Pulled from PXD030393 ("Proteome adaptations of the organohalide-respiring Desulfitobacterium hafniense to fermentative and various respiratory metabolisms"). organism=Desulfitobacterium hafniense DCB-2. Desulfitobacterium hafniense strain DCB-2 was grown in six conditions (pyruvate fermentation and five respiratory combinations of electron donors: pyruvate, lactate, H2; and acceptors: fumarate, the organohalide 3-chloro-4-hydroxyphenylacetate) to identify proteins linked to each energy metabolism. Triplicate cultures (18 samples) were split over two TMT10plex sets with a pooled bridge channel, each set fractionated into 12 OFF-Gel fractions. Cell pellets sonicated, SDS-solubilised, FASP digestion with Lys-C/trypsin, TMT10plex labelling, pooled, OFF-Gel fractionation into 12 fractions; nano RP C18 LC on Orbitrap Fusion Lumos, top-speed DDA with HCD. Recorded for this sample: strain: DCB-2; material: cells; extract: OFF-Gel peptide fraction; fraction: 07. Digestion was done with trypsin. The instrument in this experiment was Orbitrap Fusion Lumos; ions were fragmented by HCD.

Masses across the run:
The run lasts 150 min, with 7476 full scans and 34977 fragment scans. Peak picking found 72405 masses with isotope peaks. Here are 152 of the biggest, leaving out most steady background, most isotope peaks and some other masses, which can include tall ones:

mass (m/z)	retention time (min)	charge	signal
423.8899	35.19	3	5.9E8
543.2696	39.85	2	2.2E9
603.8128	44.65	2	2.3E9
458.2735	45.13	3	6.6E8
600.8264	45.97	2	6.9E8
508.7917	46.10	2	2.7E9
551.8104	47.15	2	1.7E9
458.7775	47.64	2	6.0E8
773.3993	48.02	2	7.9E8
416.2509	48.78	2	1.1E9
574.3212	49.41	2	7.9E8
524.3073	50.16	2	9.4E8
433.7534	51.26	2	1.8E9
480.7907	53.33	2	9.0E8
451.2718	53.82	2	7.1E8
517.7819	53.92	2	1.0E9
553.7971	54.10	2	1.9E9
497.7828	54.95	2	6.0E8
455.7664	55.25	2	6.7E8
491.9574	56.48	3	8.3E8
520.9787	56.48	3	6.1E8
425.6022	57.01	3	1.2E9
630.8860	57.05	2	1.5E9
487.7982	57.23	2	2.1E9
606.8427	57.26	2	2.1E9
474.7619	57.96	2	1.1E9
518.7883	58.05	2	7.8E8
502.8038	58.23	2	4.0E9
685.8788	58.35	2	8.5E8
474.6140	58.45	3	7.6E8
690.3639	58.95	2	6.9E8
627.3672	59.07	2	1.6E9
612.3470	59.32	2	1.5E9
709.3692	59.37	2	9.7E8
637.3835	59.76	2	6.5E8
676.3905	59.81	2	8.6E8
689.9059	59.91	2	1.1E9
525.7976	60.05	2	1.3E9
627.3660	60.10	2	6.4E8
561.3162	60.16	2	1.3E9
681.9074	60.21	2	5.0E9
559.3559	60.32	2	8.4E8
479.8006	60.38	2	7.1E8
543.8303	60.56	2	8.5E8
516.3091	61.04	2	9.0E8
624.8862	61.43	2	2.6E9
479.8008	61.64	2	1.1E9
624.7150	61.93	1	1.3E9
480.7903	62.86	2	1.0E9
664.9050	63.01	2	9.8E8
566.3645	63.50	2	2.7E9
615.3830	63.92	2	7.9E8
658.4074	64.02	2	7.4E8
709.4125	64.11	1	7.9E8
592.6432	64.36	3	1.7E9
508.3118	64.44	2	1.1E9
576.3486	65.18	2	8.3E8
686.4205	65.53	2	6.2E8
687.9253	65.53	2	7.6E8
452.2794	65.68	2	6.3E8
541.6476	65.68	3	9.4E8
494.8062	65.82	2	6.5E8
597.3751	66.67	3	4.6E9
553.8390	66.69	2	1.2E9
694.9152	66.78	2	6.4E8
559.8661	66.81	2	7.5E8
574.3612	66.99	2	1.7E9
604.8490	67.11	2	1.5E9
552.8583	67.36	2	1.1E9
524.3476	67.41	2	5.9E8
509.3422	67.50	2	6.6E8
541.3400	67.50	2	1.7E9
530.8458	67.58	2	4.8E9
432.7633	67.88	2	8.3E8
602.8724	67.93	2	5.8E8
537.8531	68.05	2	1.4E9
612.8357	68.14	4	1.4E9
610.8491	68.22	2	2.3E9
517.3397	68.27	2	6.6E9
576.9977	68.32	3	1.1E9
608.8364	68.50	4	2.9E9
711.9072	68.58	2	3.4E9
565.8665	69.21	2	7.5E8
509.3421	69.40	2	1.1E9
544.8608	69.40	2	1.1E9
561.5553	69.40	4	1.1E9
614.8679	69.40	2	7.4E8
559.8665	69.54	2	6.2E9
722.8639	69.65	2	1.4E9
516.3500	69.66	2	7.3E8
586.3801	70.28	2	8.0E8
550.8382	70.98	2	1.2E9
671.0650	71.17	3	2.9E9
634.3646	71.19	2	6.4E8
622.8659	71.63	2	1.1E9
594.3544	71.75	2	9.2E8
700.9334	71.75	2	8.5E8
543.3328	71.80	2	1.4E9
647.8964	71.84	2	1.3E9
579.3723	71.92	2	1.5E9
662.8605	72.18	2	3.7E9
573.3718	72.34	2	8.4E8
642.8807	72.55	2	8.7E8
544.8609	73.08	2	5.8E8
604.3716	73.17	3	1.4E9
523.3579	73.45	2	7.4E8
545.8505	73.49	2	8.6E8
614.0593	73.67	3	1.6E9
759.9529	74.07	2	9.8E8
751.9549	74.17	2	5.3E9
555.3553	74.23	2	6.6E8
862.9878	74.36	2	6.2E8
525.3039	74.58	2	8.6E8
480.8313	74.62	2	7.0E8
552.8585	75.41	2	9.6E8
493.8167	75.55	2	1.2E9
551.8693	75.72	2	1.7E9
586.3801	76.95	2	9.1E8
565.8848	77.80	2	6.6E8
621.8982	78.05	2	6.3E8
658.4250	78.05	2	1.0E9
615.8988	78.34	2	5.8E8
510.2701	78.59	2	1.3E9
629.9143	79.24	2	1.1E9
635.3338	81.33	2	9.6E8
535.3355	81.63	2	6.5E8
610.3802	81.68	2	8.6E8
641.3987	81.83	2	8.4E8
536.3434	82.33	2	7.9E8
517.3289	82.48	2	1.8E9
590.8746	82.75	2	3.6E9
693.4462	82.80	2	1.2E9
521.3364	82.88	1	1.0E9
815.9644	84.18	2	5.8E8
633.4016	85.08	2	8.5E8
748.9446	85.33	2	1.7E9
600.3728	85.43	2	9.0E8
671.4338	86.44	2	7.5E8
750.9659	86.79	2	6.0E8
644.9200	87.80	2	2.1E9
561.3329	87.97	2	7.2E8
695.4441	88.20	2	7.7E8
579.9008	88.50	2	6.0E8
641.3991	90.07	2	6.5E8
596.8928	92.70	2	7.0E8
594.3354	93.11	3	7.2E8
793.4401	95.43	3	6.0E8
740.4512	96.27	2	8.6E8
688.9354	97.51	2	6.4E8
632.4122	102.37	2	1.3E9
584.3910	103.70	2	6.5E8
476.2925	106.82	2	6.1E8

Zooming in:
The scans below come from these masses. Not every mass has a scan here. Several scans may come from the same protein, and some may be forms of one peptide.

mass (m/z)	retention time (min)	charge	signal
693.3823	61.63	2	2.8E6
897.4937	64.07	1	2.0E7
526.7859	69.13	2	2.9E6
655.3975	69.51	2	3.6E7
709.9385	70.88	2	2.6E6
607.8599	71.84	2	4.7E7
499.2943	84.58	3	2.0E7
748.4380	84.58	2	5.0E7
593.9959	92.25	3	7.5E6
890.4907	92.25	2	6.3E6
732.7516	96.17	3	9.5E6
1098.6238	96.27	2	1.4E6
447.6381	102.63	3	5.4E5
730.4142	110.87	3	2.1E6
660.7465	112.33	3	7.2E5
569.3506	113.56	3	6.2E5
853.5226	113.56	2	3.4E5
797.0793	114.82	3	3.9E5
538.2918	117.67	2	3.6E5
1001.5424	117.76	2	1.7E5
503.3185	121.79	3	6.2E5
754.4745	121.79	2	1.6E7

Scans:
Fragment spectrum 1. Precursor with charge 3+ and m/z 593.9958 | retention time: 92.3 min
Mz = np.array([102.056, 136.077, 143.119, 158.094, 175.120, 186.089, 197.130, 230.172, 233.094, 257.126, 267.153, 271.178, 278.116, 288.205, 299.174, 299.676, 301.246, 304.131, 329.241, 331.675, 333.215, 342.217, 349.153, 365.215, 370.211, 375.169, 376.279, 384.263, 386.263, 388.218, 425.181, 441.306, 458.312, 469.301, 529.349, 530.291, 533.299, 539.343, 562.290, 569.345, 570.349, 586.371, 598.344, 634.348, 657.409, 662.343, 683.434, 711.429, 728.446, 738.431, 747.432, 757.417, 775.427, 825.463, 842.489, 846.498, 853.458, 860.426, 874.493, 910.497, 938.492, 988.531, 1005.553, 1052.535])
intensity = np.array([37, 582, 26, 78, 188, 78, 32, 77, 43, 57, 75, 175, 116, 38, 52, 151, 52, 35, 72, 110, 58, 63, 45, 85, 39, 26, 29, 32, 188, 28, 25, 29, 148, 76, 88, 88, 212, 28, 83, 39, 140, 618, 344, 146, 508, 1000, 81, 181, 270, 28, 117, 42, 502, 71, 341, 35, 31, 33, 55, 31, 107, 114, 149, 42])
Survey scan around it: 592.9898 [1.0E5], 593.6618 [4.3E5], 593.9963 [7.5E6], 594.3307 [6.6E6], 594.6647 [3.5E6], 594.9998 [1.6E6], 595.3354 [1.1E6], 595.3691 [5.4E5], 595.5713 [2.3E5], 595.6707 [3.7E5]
Interpreted peaks: {"175.120": "y1", "288.205": "y2", "458.312": "y4", "529.349": "y5", "586.371": "y6", "657.409": "y7", "728.446": "y8", "842.489": "y9", "1005.553": "y10", "329.241": "b1", "386.263": "b2", "533.299": "b3", "662.343": "b4", "775.427": "b5", "938.492": "b6", "1052.535": "b7", "158.094": "y1-NH3", "271.178": "y2-NH3", "384.263": "y3-NH3", "569.345": "y6-NH3", "825.463": "y9-NH3", "988.531": "y10-NH3", "469.301": "b3-CH4SO", "598.344": "b4-CH4SO", "711.429": "b5-CH4SO", "757.417": "b5-H2O", "874.493": "b6-CH4SO", "301.246": "a1", "634.348": "a4", "747.432": "a5", "910.497": "a6", "186.089": "int. NA", "257.126": "int. NAA", "278.116": "int. YN", "299.174": "int. GAGI", "349.153": "int. YNA", "102.056": "immonium E", "136.077": "immonium Y", "230.172": "intact tag"}
First choice: [+229.1629]-VGM[+15.9949]ELYNAAGAGIIR
Est. probability: 0.99

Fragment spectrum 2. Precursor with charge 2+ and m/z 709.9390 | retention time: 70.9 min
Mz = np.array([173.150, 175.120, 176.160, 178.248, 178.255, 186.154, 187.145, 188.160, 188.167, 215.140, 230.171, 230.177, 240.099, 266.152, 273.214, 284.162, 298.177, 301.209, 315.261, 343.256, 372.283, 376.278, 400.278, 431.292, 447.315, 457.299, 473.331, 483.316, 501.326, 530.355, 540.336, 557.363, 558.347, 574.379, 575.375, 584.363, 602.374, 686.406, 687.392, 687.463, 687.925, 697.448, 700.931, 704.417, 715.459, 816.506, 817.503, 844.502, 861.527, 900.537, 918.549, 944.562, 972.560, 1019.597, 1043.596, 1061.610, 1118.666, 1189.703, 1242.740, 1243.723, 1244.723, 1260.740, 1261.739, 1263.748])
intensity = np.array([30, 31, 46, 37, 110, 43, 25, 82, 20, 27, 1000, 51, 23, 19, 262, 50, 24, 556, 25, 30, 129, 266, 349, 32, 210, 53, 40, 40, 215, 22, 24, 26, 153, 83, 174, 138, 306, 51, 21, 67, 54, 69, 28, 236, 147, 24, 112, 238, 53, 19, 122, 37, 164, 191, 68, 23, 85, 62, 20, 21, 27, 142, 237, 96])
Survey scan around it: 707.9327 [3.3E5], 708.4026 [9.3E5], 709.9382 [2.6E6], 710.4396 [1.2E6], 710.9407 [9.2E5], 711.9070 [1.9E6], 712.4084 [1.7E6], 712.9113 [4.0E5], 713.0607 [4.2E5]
Interpreted peaks: {"376.278": "y1", "447.315": "y2", "575.375": "y3", "704.417": "y4", "817.503": "y5", "918.549": "y6", "1019.597": "y7", "1118.666": "y8", "301.209": "b1", "400.278": "b2", "501.326": "b3", "602.374": "b4", "715.459": "b5", "844.502": "b6", "972.560": "b7", "1043.596": "b8", "557.363": "y3-H2O", "558.347": "y3-NH3", "686.406": "y4-H2O", "687.392": "y4-NH3", "900.537": "y6-H2O", "483.316": "b3-H2O", "584.363": "b4-H2O", "697.448": "b5-H2O", "273.214": "a1", "372.283": "a2", "473.331": "a3", "574.379": "a4", "687.463": "a5", "816.506": "a6", "944.562": "a7", "700.931": "parent-H2O²⁺", "187.145": "int. TI-CO", "215.140": "int. TI", "230.171": "intact tag"}
First choice: [+229.1629]-AVTTIEQAK[+229.1629]
Est. probability: 0.99

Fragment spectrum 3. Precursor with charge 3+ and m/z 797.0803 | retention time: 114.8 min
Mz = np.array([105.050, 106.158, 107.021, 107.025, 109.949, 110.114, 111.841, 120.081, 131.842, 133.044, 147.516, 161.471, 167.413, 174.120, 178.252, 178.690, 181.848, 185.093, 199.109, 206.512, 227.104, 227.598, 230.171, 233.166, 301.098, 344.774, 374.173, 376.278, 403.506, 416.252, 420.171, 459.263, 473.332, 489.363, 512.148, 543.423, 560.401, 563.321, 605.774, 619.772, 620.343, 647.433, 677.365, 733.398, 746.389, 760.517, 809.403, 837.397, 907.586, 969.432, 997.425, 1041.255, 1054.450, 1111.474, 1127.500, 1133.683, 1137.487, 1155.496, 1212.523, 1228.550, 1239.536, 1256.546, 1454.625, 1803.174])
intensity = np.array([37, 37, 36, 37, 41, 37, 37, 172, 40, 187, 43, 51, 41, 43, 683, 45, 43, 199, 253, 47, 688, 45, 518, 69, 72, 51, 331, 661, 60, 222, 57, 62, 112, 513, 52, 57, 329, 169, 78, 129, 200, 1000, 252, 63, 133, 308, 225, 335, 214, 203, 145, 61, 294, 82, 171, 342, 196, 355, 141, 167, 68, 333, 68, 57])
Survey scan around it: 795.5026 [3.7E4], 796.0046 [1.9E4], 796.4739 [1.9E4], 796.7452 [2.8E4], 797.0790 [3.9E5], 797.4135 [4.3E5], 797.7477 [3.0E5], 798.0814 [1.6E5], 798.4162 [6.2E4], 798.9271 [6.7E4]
Interpreted peaks: {"376.278": "y1", "489.363": "y2", "560.401": "y3", "647.433": "y4", "760.517": "y5", "907.586": "y6", "1133.683": "y8", "416.252": "b1", "563.321": "b2", "620.343": "b3", "677.365": "b4", "837.397": "b5", "997.425": "b6", "1054.450": "b7", "1155.496": "b8", "1256.546": "b9", "1137.487": "b8-H2O", "809.403": "a5", "969.432": "a6", "1127.500": "a8", "1228.550": "a9", "199.109": "int. TP", "227.104": "int. PE", "374.173": "int. PEF", "120.081": "immonium F", "133.044": "immonium C(cam)", "230.171": "intact tag"}
First choice: [+229.1629]-WFGGC[+57.0215]C[+57.0215]GTTPEFISAIK[+229.1629]
Est. probability: 0.99

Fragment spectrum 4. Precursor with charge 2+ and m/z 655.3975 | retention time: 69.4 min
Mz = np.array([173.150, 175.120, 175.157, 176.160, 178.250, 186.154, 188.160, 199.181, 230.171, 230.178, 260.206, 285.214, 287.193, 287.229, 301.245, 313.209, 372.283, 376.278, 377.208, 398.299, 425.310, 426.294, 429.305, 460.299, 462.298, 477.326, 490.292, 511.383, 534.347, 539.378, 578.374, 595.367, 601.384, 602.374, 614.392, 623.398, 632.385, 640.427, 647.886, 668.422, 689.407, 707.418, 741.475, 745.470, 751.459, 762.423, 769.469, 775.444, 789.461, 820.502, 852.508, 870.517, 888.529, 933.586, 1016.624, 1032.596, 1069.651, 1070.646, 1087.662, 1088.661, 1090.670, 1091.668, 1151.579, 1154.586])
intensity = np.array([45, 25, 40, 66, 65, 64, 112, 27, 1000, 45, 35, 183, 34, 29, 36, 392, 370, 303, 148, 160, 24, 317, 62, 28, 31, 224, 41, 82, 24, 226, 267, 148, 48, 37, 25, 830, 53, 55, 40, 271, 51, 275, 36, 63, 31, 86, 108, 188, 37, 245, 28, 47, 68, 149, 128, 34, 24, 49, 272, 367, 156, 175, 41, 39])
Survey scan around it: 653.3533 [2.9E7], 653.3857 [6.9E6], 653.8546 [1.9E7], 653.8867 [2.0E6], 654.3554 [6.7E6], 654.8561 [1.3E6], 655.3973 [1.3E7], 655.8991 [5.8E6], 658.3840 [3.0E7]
Interpreted peaks: {"376.278": "y1", "477.326": "y2", "578.374": "y3", "707.418": "y4", "820.502": "y5", "933.586": "y6", "377.208": "b1", "490.292": "b2", "460.299": "y2-NH3", "689.407": "y4-H2O", "426.294": "b2-CH4SO", "539.378": "b3-CH4SO", "668.422": "b4-CH4SO", "769.469": "b5-CH4SO", "870.517": "b6-CH4SO", "462.298": "a2", "623.398": "parent-CH4SO²⁺", "230.171": "intact tag"}
First choice: [+229.1629]-M[+15.9949]IIETTK[+229.1629]
Est. probability: 0.99

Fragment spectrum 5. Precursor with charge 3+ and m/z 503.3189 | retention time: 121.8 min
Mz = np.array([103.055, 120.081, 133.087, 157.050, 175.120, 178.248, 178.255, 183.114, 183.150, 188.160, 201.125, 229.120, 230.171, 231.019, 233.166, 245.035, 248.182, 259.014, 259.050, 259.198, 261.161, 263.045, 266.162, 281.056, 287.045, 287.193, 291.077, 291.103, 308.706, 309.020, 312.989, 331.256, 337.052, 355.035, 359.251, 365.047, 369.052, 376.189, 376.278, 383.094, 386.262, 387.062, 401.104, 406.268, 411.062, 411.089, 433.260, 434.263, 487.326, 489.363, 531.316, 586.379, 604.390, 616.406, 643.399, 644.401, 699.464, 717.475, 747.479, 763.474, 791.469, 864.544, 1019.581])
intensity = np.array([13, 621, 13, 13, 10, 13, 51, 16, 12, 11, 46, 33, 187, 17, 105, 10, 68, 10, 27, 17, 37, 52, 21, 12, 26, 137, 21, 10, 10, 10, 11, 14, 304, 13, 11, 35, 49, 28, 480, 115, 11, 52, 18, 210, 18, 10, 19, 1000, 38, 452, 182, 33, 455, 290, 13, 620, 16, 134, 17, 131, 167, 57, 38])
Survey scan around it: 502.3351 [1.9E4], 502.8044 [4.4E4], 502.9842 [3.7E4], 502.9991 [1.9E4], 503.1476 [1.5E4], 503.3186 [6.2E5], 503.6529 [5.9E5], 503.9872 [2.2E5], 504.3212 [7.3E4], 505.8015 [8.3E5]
Interpreted peaks: {"376.278": "y1", "489.363": "y2", "604.390": "y3", "717.475": "y4", "864.544": "y5", "287.193": "b1", "434.263": "b2", "531.316": "b3", "644.401": "b4", "791.469": "b5", "1019.581": "b7", "359.251": "y1-NH3", "586.379": "y3-H2O", "699.464": "y4-H2O", "259.198": "a1", "406.268": "a2", "616.406": "a4", "763.474": "a5", "201.125": "int. LD-CO", "229.120": "int. LD", "233.166": "int. IF-CO", "261.161": "int. IF", "376.189": "int. FLD", "120.081": "immonium F", "230.171": "intact tag"}
First choice: [+229.1629]-GFPIFLDLK[+229.1629]
Est. probability: 0.99

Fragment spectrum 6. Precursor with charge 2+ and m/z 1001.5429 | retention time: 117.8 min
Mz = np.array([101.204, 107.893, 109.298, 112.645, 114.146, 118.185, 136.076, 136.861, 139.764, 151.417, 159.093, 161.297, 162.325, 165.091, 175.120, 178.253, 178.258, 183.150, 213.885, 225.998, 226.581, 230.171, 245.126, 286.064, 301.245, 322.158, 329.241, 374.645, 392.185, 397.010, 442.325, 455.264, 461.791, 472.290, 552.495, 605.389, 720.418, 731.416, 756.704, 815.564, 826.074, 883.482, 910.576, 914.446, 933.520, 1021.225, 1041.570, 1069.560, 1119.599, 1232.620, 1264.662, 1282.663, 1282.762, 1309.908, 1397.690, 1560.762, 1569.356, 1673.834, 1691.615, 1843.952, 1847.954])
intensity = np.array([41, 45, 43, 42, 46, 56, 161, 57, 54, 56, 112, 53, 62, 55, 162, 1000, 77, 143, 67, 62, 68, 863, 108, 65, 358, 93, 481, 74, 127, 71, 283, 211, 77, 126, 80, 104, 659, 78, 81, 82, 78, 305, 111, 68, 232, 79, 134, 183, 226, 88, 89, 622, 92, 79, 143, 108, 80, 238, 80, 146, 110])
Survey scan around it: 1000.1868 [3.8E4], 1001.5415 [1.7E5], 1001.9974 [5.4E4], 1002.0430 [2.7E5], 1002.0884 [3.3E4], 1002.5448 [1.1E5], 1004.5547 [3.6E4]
Interpreted peaks: {"175.120": "y1", "472.290": "y4", "933.520": "y9", "1119.599": "y10", "1282.663": "y11", "1397.690": "y12", "1560.762": "y13", "1673.834": "y14", "329.241": "b1", "442.325": "b2", "605.389": "b3", "720.418": "b4", "883.482": "b5", "1069.560": "b6", "1232.620": "b7", "245.126": "y2-NH3", "455.264": "y4-NH3", "1264.662": "y11-H2O", "301.245": "a1", "1041.570": "a6", "392.185": "int. LYD", "136.076": "immonium Y", "159.093": "immonium W", "230.171": "intact tag"}
First choice: [+229.1629]-VLYDYWYAGGLPISR
Est. probability: 0.99

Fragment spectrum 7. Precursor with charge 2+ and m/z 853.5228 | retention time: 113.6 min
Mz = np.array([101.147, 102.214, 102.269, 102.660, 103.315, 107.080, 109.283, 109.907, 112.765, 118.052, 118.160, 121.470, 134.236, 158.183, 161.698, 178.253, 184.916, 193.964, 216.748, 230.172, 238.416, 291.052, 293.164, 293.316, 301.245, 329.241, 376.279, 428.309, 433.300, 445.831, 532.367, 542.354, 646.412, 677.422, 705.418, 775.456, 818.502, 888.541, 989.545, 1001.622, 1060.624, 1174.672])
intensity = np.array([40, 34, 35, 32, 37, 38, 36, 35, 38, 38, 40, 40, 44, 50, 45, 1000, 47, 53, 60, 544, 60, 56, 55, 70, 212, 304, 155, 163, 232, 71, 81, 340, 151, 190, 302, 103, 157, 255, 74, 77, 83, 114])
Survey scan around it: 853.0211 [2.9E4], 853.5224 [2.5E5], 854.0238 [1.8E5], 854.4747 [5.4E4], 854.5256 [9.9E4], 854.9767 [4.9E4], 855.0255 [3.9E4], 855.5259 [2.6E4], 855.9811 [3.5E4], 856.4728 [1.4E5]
Interpreted peaks: {"376.279": "y1", "433.300": "y2", "532.367": "y3", "646.412": "y4", "775.456": "y5", "888.541": "y6", "1001.622": "y7", "329.241": "b1", "428.309": "b2", "542.354": "b3", "705.418": "b4", "818.502": "b5", "1060.624": "b7", "1174.672": "b8", "301.245": "a1", "677.422": "a4", "230.172": "intact tag"}
First choice: [+229.1629]-VVNYILENVGK[+229.1629]
Est. probability: 0.99

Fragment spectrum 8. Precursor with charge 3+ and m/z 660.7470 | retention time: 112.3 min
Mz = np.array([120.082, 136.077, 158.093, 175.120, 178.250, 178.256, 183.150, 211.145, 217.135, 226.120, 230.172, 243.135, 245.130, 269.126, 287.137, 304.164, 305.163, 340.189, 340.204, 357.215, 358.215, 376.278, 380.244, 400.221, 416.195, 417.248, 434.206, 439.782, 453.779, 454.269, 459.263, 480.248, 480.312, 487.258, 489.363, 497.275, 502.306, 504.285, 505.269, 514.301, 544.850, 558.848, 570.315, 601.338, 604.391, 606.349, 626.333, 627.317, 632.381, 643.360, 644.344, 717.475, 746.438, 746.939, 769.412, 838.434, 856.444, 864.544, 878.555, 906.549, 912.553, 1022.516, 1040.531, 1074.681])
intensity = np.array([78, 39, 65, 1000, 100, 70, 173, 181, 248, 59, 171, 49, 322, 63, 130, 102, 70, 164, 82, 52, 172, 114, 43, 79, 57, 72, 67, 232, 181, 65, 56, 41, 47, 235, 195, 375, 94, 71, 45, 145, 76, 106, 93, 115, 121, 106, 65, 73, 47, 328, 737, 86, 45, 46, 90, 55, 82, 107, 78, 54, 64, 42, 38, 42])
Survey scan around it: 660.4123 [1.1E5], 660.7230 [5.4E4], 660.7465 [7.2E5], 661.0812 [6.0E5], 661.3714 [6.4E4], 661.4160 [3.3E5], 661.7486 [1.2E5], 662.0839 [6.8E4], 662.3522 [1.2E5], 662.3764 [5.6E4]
Relative to scan 5, the neutral mass is about 472.28 Da heavier. Recurring here: scan 5's y1, y2, y3, y4 and y5. Shifted by that mass: scan 5's b2 to 906.549 (b4 here).
Interpreted peaks: {"376.278": "y1", "489.363": "y2", "604.391": "y3", "717.475": "y4", "864.544": "y5", "1074.681": "y7", "380.244": "b3²⁺", "906.549": "b4", "453.779": "b4²⁺", "502.306": "b5²⁺", "558.848": "b6²⁺", "632.381": "b7²⁺", "746.438": "b9²⁺", "480.312": "y6-H2O²⁺", "878.555": "a4", "120.082": "immonium F", "230.172": "intact tag", "746.939": "b9²⁺+i"}
First choice: [+229.1629]-DK[+229.1629]GFPIFLDLK[+229.1629]
Est. probability: 0.99

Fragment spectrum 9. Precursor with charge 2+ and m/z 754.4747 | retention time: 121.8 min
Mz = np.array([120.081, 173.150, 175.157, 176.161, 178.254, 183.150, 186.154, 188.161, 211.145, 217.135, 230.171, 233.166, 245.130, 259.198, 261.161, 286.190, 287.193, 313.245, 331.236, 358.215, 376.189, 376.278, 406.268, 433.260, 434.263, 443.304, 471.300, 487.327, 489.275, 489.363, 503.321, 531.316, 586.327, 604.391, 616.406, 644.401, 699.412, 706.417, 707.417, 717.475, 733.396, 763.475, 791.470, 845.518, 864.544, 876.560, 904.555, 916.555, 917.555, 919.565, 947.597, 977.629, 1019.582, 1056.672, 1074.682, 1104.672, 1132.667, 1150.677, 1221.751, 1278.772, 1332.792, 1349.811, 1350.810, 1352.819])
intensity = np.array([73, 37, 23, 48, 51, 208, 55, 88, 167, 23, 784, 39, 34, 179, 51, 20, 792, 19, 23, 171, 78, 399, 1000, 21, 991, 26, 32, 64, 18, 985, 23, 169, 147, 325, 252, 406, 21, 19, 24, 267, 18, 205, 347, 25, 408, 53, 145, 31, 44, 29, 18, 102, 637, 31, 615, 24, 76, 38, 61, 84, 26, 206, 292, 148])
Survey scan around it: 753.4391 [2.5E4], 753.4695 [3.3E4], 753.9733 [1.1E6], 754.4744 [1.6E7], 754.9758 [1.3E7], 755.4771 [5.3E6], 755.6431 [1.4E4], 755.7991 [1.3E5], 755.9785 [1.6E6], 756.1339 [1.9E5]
The same neutral mass as scan 5, in a different charge state and at about the same time. The peaks in common include scan 5's b4, b5, b7, y1, y2, y3, y4 and y5.
Interpreted peaks: {"376.278": "y1", "489.363": "y2", "604.391": "y3", "717.475": "y4", "864.544": "y5", "977.629": "y6", "1074.682": "y7", "1221.751": "y8", "287.193": "b1", "434.263": "b2", "531.316": "b3", "644.401": "b4", "791.470": "b5", "904.555": "b6", "1019.582": "b7", "1132.667": "b8", "1056.672": "y7-H2O", "259.198": "a1", "406.268": "a2", "503.321": "a3", "616.406": "a4", "763.475": "a5", "876.560": "a6", "1104.672": "a8", "183.150": "int. PI-CO", "211.145": "int. PI", "217.135": "int. FP-CO", "233.166": "int. IF-CO", "245.130": "int. FP", "261.161": "int. IF", "358.215": "int. FPI", "376.189": "int. FLD", "471.300": "int. PIFL", "489.275": "int. IFLD", "586.327": "int. PIFLD", "699.412": "int. PIFLDL", "120.081": "immonium F", "230.171": "intact tag"}
First choice: [+229.1629]-GFPIFLDLK[+229.1629]
Est. probability: 0.99

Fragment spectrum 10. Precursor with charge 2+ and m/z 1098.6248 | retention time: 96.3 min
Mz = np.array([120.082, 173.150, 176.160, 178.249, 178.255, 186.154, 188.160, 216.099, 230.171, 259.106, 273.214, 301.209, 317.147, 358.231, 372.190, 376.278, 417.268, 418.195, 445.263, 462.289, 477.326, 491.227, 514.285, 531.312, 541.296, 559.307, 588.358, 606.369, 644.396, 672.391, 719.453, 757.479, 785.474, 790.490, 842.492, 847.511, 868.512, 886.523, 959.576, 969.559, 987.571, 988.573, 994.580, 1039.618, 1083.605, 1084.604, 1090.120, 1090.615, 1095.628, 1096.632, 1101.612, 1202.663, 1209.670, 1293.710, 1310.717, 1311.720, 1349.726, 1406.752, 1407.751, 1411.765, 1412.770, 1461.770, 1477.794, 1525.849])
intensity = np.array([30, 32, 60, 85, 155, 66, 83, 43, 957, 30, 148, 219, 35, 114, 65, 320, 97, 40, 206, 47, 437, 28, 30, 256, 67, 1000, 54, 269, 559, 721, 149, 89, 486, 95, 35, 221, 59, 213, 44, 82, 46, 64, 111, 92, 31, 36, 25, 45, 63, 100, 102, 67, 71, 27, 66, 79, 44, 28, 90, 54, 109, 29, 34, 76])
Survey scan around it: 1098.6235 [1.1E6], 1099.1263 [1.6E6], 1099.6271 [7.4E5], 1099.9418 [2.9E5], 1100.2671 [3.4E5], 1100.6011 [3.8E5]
Interpreted peaks: {"376.278": "y1", "477.326": "y2", "606.369": "y3", "719.453": "y4", "790.490": "y5", "847.511": "y6", "994.580": "y7", "1095.628": "y8", "1209.670": "y9", "1310.717": "y10", "1411.765": "y11", "301.209": "b1", "358.231": "b2", "445.263": "b3", "559.307": "b4", "672.391": "b5", "785.474": "b6", "886.523": "b7", "987.571": "b8", "1101.612": "b9", "1202.663": "b10", "1349.726": "b11", "1406.752": "b12", "1477.794": "b13", "588.358": "y3-H2O", "541.296": "b4-H2O", "868.512": "b7-H2O", "969.559": "b8-H2O", "1083.605": "b9-H2O", "273.214": "a1", "417.268": "a3", "531.312": "a4", "644.396": "a5", "757.479": "a6", "959.576": "a8", "216.099": "int. TN", "259.106": "int. GSN", "317.147": "int. TTN", "372.190": "int. GSNI", "418.195": "int. TTNT", "120.082": "immonium F", "230.171": "intact tag", "1084.604": "b9-H2O+i", "1311.720": "y10+i"}
First choice: [+229.1629]-AGSNIITTNTFGAIETK[+229.1629]
Est. probability: 0.99

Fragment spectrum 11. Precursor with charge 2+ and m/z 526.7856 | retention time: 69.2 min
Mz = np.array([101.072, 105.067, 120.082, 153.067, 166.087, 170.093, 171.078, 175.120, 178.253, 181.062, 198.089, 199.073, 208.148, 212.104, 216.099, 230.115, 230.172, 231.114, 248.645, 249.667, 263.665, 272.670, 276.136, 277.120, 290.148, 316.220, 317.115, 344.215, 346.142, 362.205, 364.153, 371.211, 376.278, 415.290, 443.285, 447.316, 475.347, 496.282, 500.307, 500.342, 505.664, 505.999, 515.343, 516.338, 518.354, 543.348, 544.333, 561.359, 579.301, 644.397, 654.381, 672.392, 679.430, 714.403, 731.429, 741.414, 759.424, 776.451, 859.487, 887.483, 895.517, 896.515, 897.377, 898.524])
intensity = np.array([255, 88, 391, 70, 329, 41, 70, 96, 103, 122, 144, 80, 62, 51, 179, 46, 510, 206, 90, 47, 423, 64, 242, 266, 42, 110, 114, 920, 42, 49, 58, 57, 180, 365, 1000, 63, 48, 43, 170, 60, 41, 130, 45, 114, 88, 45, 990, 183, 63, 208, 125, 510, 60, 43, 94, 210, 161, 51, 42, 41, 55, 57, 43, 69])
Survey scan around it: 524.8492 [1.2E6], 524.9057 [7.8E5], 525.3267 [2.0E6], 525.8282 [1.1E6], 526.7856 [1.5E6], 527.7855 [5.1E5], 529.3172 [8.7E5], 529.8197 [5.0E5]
Interpreted peaks: {"166.087": "y1", "344.215": "b1", "443.285": "b2", "544.333": "b3", "672.392": "b4", "759.424": "b5", "887.483": "b6", "276.136": "y2-H2O", "277.120": "y2-NH3", "364.153": "y3-NH3", "654.381": "b4-H2O", "741.414": "b5-H2O", "316.220": "a1", "415.290": "a2", "516.338": "a3", "644.397": "a4", "731.429": "a5", "859.487": "a6", "198.089": "int. QS-H2O", "212.104": "int. TQ-H2O", "216.099": "int. QS", "230.115": "int. TQ", "101.072": "immonium Q", "120.082": "immonium F", "230.172": "intact tag"}
First choice: [+229.1629]-NVTQSQF
Est. probability: 0.99

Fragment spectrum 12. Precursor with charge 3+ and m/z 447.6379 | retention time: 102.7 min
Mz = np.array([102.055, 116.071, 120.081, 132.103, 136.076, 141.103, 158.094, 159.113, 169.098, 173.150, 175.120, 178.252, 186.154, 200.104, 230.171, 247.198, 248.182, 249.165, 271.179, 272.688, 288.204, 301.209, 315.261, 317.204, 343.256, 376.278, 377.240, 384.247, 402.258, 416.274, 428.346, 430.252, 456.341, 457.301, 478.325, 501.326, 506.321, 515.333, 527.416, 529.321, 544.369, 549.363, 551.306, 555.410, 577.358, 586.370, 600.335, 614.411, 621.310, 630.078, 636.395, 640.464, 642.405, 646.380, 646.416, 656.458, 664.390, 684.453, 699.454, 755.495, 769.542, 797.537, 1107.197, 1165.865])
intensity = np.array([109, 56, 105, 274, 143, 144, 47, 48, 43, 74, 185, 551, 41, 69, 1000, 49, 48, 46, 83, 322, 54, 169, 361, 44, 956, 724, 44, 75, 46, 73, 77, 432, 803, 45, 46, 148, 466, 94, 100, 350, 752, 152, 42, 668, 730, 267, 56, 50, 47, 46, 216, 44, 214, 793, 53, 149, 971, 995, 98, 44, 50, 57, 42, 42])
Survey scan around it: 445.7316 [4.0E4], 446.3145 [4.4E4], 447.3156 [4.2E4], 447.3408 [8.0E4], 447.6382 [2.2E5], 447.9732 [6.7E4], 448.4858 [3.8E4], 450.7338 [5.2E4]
Interpreted peaks: {"376.278": "y1", "544.369": "y3", "272.688": "y3²⁺", "343.256": "b1", "456.341": "b2", "555.410": "b3", "684.453": "b4", "797.537": "b5", "315.261": "a1", "428.346": "a2", "527.416": "a3", "656.458": "a4", "769.542": "a5", "102.055": "immonium E", "230.171": "intact tag"}
First choice: [+229.1629]-LLVELPAK[+229.1629]
Est. probability: 0.95

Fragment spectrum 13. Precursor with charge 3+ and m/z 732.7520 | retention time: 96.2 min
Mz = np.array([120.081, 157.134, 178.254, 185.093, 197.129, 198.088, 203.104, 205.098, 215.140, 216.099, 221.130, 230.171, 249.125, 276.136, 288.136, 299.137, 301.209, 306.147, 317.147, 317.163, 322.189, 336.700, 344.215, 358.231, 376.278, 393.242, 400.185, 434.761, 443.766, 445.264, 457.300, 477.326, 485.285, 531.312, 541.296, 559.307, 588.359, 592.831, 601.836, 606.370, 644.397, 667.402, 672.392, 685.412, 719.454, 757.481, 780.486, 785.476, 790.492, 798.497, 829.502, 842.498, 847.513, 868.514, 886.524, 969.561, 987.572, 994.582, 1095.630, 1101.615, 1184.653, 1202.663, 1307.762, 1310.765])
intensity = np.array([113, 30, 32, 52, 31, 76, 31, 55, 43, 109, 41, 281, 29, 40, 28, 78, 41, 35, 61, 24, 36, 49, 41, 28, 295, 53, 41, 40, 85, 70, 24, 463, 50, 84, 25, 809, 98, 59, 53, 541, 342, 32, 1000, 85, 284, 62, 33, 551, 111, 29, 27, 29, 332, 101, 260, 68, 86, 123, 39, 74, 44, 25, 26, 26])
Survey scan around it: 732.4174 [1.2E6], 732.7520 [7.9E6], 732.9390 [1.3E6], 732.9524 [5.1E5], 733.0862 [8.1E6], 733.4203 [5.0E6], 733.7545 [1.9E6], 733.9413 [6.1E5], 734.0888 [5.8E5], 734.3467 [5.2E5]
Same neutral mass as scan 10, in a different charge state and at about the same time. Recurring here: scan 10's y1, y2, y3, y4, y5, y6, y7 and y8.
Interpreted peaks: {"376.278": "y1", "477.326": "y2", "606.370": "y3", "719.454": "y4", "790.492": "y5", "847.513": "y6", "994.582": "y7", "1095.630": "y8", "301.209": "b1", "358.231": "b2", "445.264": "b3", "559.307": "b4", "672.392": "b5", "785.476": "b6", "886.524": "b7", "987.572": "b8", "1101.615": "b9", "1202.663": "b10", "588.359": "y3-H2O", "829.502": "y6-H2O", "541.296": "b4-H2O", "868.514": "b7-H2O", "969.561": "b8-H2O", "1184.653": "b10-H2O", "531.312": "a4", "644.397": "a5", "757.481": "a6", "185.093": "int. TT-H2O", "197.129": "int. IT-H2O", "198.088": "int. TN-H2O", "203.104": "int. TT", "205.098": "int. FG", "215.140": "int. IT", "216.099": "int. TN", "221.130": "int. TF-CO", "249.125": "int. TF", "276.136": "int. FGA", "288.136": "int. TFG-H2O", "299.137": "int. TTN-H2O", "306.147": "int. TFG", "317.147": "int. TTN", "120.081": "immonium F", "230.171": "intact tag"}
First choice: [+229.1629]-AGSNIITTNTFGAIETK[+229.1629]
Est. probability: 0.99

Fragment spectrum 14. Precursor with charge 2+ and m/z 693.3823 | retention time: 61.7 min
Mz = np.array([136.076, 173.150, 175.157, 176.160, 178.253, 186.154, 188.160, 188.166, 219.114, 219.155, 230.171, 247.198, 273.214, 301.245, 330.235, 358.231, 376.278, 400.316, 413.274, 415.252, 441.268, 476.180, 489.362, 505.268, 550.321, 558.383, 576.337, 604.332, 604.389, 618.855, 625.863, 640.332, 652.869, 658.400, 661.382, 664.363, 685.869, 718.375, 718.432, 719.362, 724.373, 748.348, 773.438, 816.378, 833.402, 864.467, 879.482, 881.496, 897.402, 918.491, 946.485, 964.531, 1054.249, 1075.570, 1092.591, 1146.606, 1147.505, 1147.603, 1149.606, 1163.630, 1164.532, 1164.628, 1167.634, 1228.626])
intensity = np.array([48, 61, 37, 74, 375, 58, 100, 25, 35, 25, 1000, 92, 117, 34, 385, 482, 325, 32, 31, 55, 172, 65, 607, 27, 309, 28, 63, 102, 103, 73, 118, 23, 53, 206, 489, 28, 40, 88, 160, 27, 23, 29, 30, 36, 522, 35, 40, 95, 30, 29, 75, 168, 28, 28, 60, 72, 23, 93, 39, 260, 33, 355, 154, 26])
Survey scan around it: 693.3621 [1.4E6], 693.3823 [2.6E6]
Interpreted peaks: {"376.278": "y1", "489.362": "y2", "604.389": "y3", "718.432": "y4", "881.496": "y5", "358.231": "b1", "505.268": "b2", "897.402": "b5", "864.467": "y5-NH3", "964.531": "y6-CH4SO", "441.268": "b2-CH4SO", "604.332": "b3-CH4SO", "718.375": "b4-CH4SO", "833.402": "b5-CH4SO", "946.485": "b6-CH4SO", "330.235": "a1", "640.332": "a3", "661.382": "parent-CH4SO²⁺", "136.076": "immonium Y", "230.171": "intact tag"}
First choice: [+229.1629]-QM[+15.9949]YNDIK[+229.1629]
Est. probability: 0.99

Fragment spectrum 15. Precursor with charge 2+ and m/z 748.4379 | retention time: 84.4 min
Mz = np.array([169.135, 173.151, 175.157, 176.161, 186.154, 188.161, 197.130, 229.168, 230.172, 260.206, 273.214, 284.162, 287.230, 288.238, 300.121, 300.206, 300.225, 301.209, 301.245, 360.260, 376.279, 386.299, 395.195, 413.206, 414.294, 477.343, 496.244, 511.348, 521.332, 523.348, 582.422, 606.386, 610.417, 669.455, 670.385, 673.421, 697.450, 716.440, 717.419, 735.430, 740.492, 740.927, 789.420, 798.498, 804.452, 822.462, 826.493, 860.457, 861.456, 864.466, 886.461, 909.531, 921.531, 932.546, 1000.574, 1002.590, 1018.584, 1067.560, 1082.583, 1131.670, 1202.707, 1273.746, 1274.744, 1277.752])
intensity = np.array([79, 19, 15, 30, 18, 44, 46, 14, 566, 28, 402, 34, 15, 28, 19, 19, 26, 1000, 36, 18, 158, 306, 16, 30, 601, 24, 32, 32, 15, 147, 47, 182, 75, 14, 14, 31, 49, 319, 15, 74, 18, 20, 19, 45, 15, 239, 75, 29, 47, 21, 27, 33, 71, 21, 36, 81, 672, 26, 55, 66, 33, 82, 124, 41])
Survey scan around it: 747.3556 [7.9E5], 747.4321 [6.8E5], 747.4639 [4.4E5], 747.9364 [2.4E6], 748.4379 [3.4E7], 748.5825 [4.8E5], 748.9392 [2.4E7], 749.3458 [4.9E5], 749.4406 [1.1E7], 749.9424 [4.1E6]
Interpreted peaks: {"376.279": "y1", "523.348": "y2", "670.385": "y3", "886.461": "y5", "1082.583": "y7", "301.209": "b1", "414.294": "b2", "511.348": "b3", "610.417": "b4", "697.450": "b5", "826.493": "b6", "606.386": "y3-CH4SO", "735.430": "y4-CH4SO", "822.462": "y5-CH4SO", "921.531": "y6-CH4SO", "1018.584": "y7-CH4SO", "1131.670": "y8-CH4SO", "909.531": "b7-CH4SO", "273.214": "a1", "386.299": "a2", "582.422": "a4", "669.455": "a5", "798.498": "a6", "716.440": "parent-CH4SO²⁺", "169.135": "int. PV-CO", "197.130": "int. PV", "284.162": "int. PVS", "413.206": "int. PVSE", "230.172": "intact tag"}
First choice: [+229.1629]-AIPVSEM[+15.9949]FK[+229.1629]
Est. probability: 0.99

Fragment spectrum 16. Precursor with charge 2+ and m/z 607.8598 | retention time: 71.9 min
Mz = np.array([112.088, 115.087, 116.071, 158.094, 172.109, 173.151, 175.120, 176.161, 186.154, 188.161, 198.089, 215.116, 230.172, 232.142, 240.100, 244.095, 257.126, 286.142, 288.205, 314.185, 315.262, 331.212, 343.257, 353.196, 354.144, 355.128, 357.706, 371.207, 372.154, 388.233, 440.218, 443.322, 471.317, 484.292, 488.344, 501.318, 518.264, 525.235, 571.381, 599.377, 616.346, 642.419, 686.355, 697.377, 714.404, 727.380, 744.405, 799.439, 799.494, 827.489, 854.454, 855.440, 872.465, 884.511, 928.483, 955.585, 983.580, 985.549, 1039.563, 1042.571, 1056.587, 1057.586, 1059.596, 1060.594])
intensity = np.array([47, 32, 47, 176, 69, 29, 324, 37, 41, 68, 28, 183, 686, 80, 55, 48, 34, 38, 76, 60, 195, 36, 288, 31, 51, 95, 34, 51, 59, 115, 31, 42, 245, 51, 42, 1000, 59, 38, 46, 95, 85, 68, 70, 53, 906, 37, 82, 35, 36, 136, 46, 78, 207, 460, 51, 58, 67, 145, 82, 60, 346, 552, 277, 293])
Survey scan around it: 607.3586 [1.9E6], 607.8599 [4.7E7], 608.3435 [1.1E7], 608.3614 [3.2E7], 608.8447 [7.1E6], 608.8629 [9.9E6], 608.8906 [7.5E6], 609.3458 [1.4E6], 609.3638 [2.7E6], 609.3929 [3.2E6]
Interpreted peaks: {"175.120": "y1", "232.142": "y2", "331.212": "y3", "388.233": "y4", "501.318": "y5", "616.346": "y6", "744.405": "y7", "872.465": "y8", "343.257": "b1", "471.317": "b2", "599.377": "b3", "714.404": "b4", "827.489": "b5", "884.511": "b6", "983.580": "b7", "158.094": "y1-NH3", "215.116": "y2-NH3", "314.185": "y3-NH3", "371.207": "y4-NH3", "484.292": "y5-NH3", "727.380": "y7-NH3", "854.454": "y8-H2O", "855.440": "y8-NH3", "697.377": "b4-NH3", "315.262": "a1", "443.322": "a2", "571.381": "a3", "799.494": "a5", "955.585": "a7", "244.095": "int. QD", "257.126": "int. QQ", "286.142": "int. DLG", "372.154": "int. QQD", "112.088": "immonium R-NH3", "230.172": "intact tag"}
First choice: [+229.1629]-LQQDLGVGR
Est. probability: 0.99

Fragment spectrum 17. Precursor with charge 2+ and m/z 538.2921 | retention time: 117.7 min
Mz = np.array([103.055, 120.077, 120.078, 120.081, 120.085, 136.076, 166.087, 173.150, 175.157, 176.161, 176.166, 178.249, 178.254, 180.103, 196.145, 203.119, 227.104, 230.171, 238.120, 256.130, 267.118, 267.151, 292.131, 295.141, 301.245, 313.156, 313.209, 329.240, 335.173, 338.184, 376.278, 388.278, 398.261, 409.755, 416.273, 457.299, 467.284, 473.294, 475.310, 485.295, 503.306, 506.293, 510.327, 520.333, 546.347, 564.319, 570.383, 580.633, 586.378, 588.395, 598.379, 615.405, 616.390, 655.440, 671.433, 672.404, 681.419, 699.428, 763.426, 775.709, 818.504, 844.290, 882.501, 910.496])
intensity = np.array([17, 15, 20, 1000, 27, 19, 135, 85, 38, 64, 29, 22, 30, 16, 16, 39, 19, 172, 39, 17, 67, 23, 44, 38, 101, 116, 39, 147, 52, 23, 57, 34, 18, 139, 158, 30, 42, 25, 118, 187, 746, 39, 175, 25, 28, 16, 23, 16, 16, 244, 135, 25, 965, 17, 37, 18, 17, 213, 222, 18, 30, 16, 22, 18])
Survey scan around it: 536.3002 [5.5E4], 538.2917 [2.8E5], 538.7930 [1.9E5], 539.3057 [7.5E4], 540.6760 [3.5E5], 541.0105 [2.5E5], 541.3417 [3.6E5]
Interpreted peaks: {"166.087": "y1", "313.156": "y2", "329.240": "b1", "416.273": "b2", "503.306": "b3", "616.390": "b4", "763.426": "b5", "910.496": "b6", "398.261": "b2-H2O", "485.295": "b3-H2O", "598.379": "b4-H2O", "699.428": "b5-CH4SO", "301.245": "a1", "388.278": "a2", "475.310": "a3", "588.395": "a4", "882.501": "a6", "506.293": "parent-CH4SO²⁺", "120.081": "immonium F", "230.171": "intact tag"}
First choice: [+229.1629]-VSSLM[+15.9949]FF
Est. probability: 0.99

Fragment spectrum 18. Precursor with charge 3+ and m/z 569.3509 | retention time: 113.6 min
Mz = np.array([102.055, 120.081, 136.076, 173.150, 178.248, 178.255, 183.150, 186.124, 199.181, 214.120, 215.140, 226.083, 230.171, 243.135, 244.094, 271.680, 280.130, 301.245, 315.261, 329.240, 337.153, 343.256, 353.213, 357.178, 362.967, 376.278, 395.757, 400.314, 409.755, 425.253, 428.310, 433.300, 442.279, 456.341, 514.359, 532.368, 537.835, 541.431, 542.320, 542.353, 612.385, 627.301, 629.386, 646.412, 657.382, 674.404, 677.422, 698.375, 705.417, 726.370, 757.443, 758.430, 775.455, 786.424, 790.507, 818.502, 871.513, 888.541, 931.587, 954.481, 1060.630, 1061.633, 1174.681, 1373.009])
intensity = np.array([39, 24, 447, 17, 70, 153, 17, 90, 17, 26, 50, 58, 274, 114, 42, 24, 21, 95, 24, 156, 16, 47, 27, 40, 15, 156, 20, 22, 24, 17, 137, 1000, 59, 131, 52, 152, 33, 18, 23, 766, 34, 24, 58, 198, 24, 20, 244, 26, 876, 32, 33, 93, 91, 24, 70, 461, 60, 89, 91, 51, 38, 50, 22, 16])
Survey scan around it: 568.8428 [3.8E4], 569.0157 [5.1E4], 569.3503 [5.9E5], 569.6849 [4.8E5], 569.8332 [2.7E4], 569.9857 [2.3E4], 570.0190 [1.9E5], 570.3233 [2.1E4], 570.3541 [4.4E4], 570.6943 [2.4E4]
The same neutral mass as scan 7, at another charge and at about the same time. The peaks in common include scan 7's b7, b8, y1, y2, y3, y4, y5 and y6.
Interpreted peaks: {"376.278": "y1", "433.300": "y2", "532.368": "y3", "646.412": "y4", "775.455": "y5", "888.541": "y6", "329.240": "b1", "428.310": "b2", "542.353": "b3", "705.417": "b4", "818.502": "b5", "931.587": "b6", "1060.630": "b7", "1174.681": "b8", "629.386": "y4-NH3", "757.443": "y5-H2O", "758.430": "y5-NH3", "871.513": "y6-NH3", "301.245": "a1", "400.314": "a2", "514.359": "a3", "677.422": "a4", "790.507": "a5", "186.124": "int. VN-CO", "214.120": "int. VN", "215.140": "int. LE-CO", "226.083": "int. EN-H2O", "243.135": "int. LE", "244.094": "int. EN", "357.178": "int. LEN", "102.055": "immonium E", "136.076": "immonium Y", "230.171": "intact tag", "1061.633": "b7+i"}
First choice: [+229.1629]-VVNYILENVGK[+229.1629]
Est. probability: 0.99

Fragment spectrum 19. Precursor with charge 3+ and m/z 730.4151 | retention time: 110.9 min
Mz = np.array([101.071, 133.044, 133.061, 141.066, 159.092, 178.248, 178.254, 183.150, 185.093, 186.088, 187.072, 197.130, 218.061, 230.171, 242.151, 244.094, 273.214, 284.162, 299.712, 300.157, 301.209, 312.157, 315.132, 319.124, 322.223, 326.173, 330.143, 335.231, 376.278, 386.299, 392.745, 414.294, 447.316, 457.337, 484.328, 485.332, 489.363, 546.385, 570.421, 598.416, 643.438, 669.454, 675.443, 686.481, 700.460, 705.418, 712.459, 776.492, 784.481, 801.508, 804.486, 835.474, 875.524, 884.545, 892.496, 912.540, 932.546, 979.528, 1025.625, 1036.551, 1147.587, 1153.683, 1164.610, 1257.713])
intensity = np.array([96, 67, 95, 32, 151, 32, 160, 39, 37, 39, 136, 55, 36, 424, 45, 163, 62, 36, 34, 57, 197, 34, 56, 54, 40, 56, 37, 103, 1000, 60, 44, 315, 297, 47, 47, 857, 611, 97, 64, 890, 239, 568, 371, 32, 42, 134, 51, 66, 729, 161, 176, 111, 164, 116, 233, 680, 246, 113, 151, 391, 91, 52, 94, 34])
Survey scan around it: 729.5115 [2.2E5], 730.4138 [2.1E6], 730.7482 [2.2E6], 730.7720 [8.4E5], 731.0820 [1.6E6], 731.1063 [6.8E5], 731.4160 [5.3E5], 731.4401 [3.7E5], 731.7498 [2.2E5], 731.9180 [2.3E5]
Interpreted peaks: {"376.278": "y1", "489.363": "y2", "675.443": "y3", "835.474": "y4", "892.496": "y5", "979.528": "y6", "1036.551": "y7", "1164.610": "y8", "301.209": "b1", "414.294": "b2", "485.332": "b3", "598.416": "b4", "669.454": "b5", "784.481": "b6", "912.540": "b7", "1025.625": "b8", "1153.683": "b9", "1147.587": "y8-NH3", "273.214": "a1", "386.299": "a2", "457.337": "a3", "570.421": "a4", "884.545": "a7", "186.088": "int. QG", "187.072": "int. AD", "218.061": "int. GC[+57.0215]", "242.151": "int. QL", "244.094": "int. DQ", "300.157": "int. LAD", "315.132": "int. ADQ", "330.143": "int. QGSG", "101.071": "immonium Q", "133.044": "immonium C(cam)", "159.092": "immonium W", "230.171": "intact tag"}
First choice: [+229.1629]-ALALADQLQGSGC[+57.0215]WLK[+229.1629]
Est. probability: 0.99

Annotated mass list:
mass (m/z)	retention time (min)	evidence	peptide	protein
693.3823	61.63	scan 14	[+229.1629]-QM[+15.9949]YNDIK[+229.1629]	ATPase (B8G0D2)
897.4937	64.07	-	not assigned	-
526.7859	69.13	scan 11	[+229.1629]-NVTQSQF	Radical SAM domain protein (B8FYM5)
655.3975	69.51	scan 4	[+229.1629]-M[+15.9949]IIETTK[+229.1629]	Radical SAM domain protein (B8FYM5)
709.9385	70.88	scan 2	[+229.1629]-AVTTIEQAK[+229.1629]	ABC transporter substrate-binding protein (B8FR72)
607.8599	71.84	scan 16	[+229.1629]-LQQDLGVGR	pyrF
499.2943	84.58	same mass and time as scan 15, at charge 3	[+229.1629]-AIPVSEM[+15.9949]FK[+229.1629]	ABC transporter substrate-binding protein (B8FR72)
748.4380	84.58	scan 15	[+229.1629]-AIPVSEM[+15.9949]FK[+229.1629]	ABC transporter substrate-binding protein (B8FR72)
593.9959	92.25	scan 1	[+229.1629]-VGM[+15.9949]ELYNAAGAGIIR	pyrF
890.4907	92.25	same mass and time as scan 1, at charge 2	[+229.1629]-VGM[+15.9949]ELYNAAGAGIIR	pyrF
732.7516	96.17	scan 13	[+229.1629]-AGSNIITTNTFGAIETK[+229.1629]	Homocysteine S-methyltransferase (B8FX16)
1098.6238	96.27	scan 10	[+229.1629]-AGSNIITTNTFGAIETK[+229.1629]	Homocysteine S-methyltransferase (B8FX16)
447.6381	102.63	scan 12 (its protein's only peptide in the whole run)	[+229.1629]-LLVELPAK[+229.1629]	Abortive infection protein (B8G1K7) (rests on one peptide)
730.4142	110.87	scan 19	[+229.1629]-ALALADQLQGSGC[+57.0215]WLK[+229.1629]	pyrF
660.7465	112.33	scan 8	[+229.1629]-DK[+229.1629]GFPIFLDLK[+229.1629]	pyrF
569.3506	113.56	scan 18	[+229.1629]-VVNYILENVGK[+229.1629]	ATPase (B8G0D2)
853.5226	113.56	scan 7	[+229.1629]-VVNYILENVGK[+229.1629]	ATPase (B8G0D2)
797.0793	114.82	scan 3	[+229.1629]-WFGGC[+57.0215]C[+57.0215]GTTPEFISAIK[+229.1629]	Homocysteine S-methyltransferase (B8FX16)
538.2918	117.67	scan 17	[+229.1629]-VSSLM[+15.9949]FF	Radical SAM domain protein (B8FYM5)
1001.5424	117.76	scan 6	[+229.1629]-VLYDYWYAGGLPISR	Radical SAM domain protein (B8FYM5)
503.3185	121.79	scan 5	[+229.1629]-GFPIFLDLK[+229.1629]	pyrF
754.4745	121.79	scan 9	[+229.1629]-GFPIFLDLK[+229.1629]	pyrF

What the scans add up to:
- Scans 1, 5, 8, 9, 16 and 19: 5 peptides of Orotidine 5'-phosphate decarboxylase (pyrF, B8FT07). These scans cover residues 26-56, 60-70 and 140-148 of its 242 residues.
- Scans 2 and 15: 2 peptides of ABC transporter substrate-binding protein (Dhaf_1947, B8FR72). These scans cover residues 148-156 and 179-187 of its 327 residues.
- Scans 3, 10 and 13: 2 peptides of Homocysteine S-methyltransferase (Dhaf_0839, B8FX16). These scans cover residues 51-67 and 261-277 of its 285 residues.
- Scans 4, 6, 11 and 17: 4 peptides of Radical SAM domain protein (Dhaf_2925, B8FYM5). These scans cover residues 1-7, 284-298, 341-347 and 375-381 of its 440 residues.
- Scans 7, 14 and 18: 2 peptides of ATPase (Dhaf_4874, B8G0D2). These scans cover residues 70-76 and 216-226 of its 399 residues.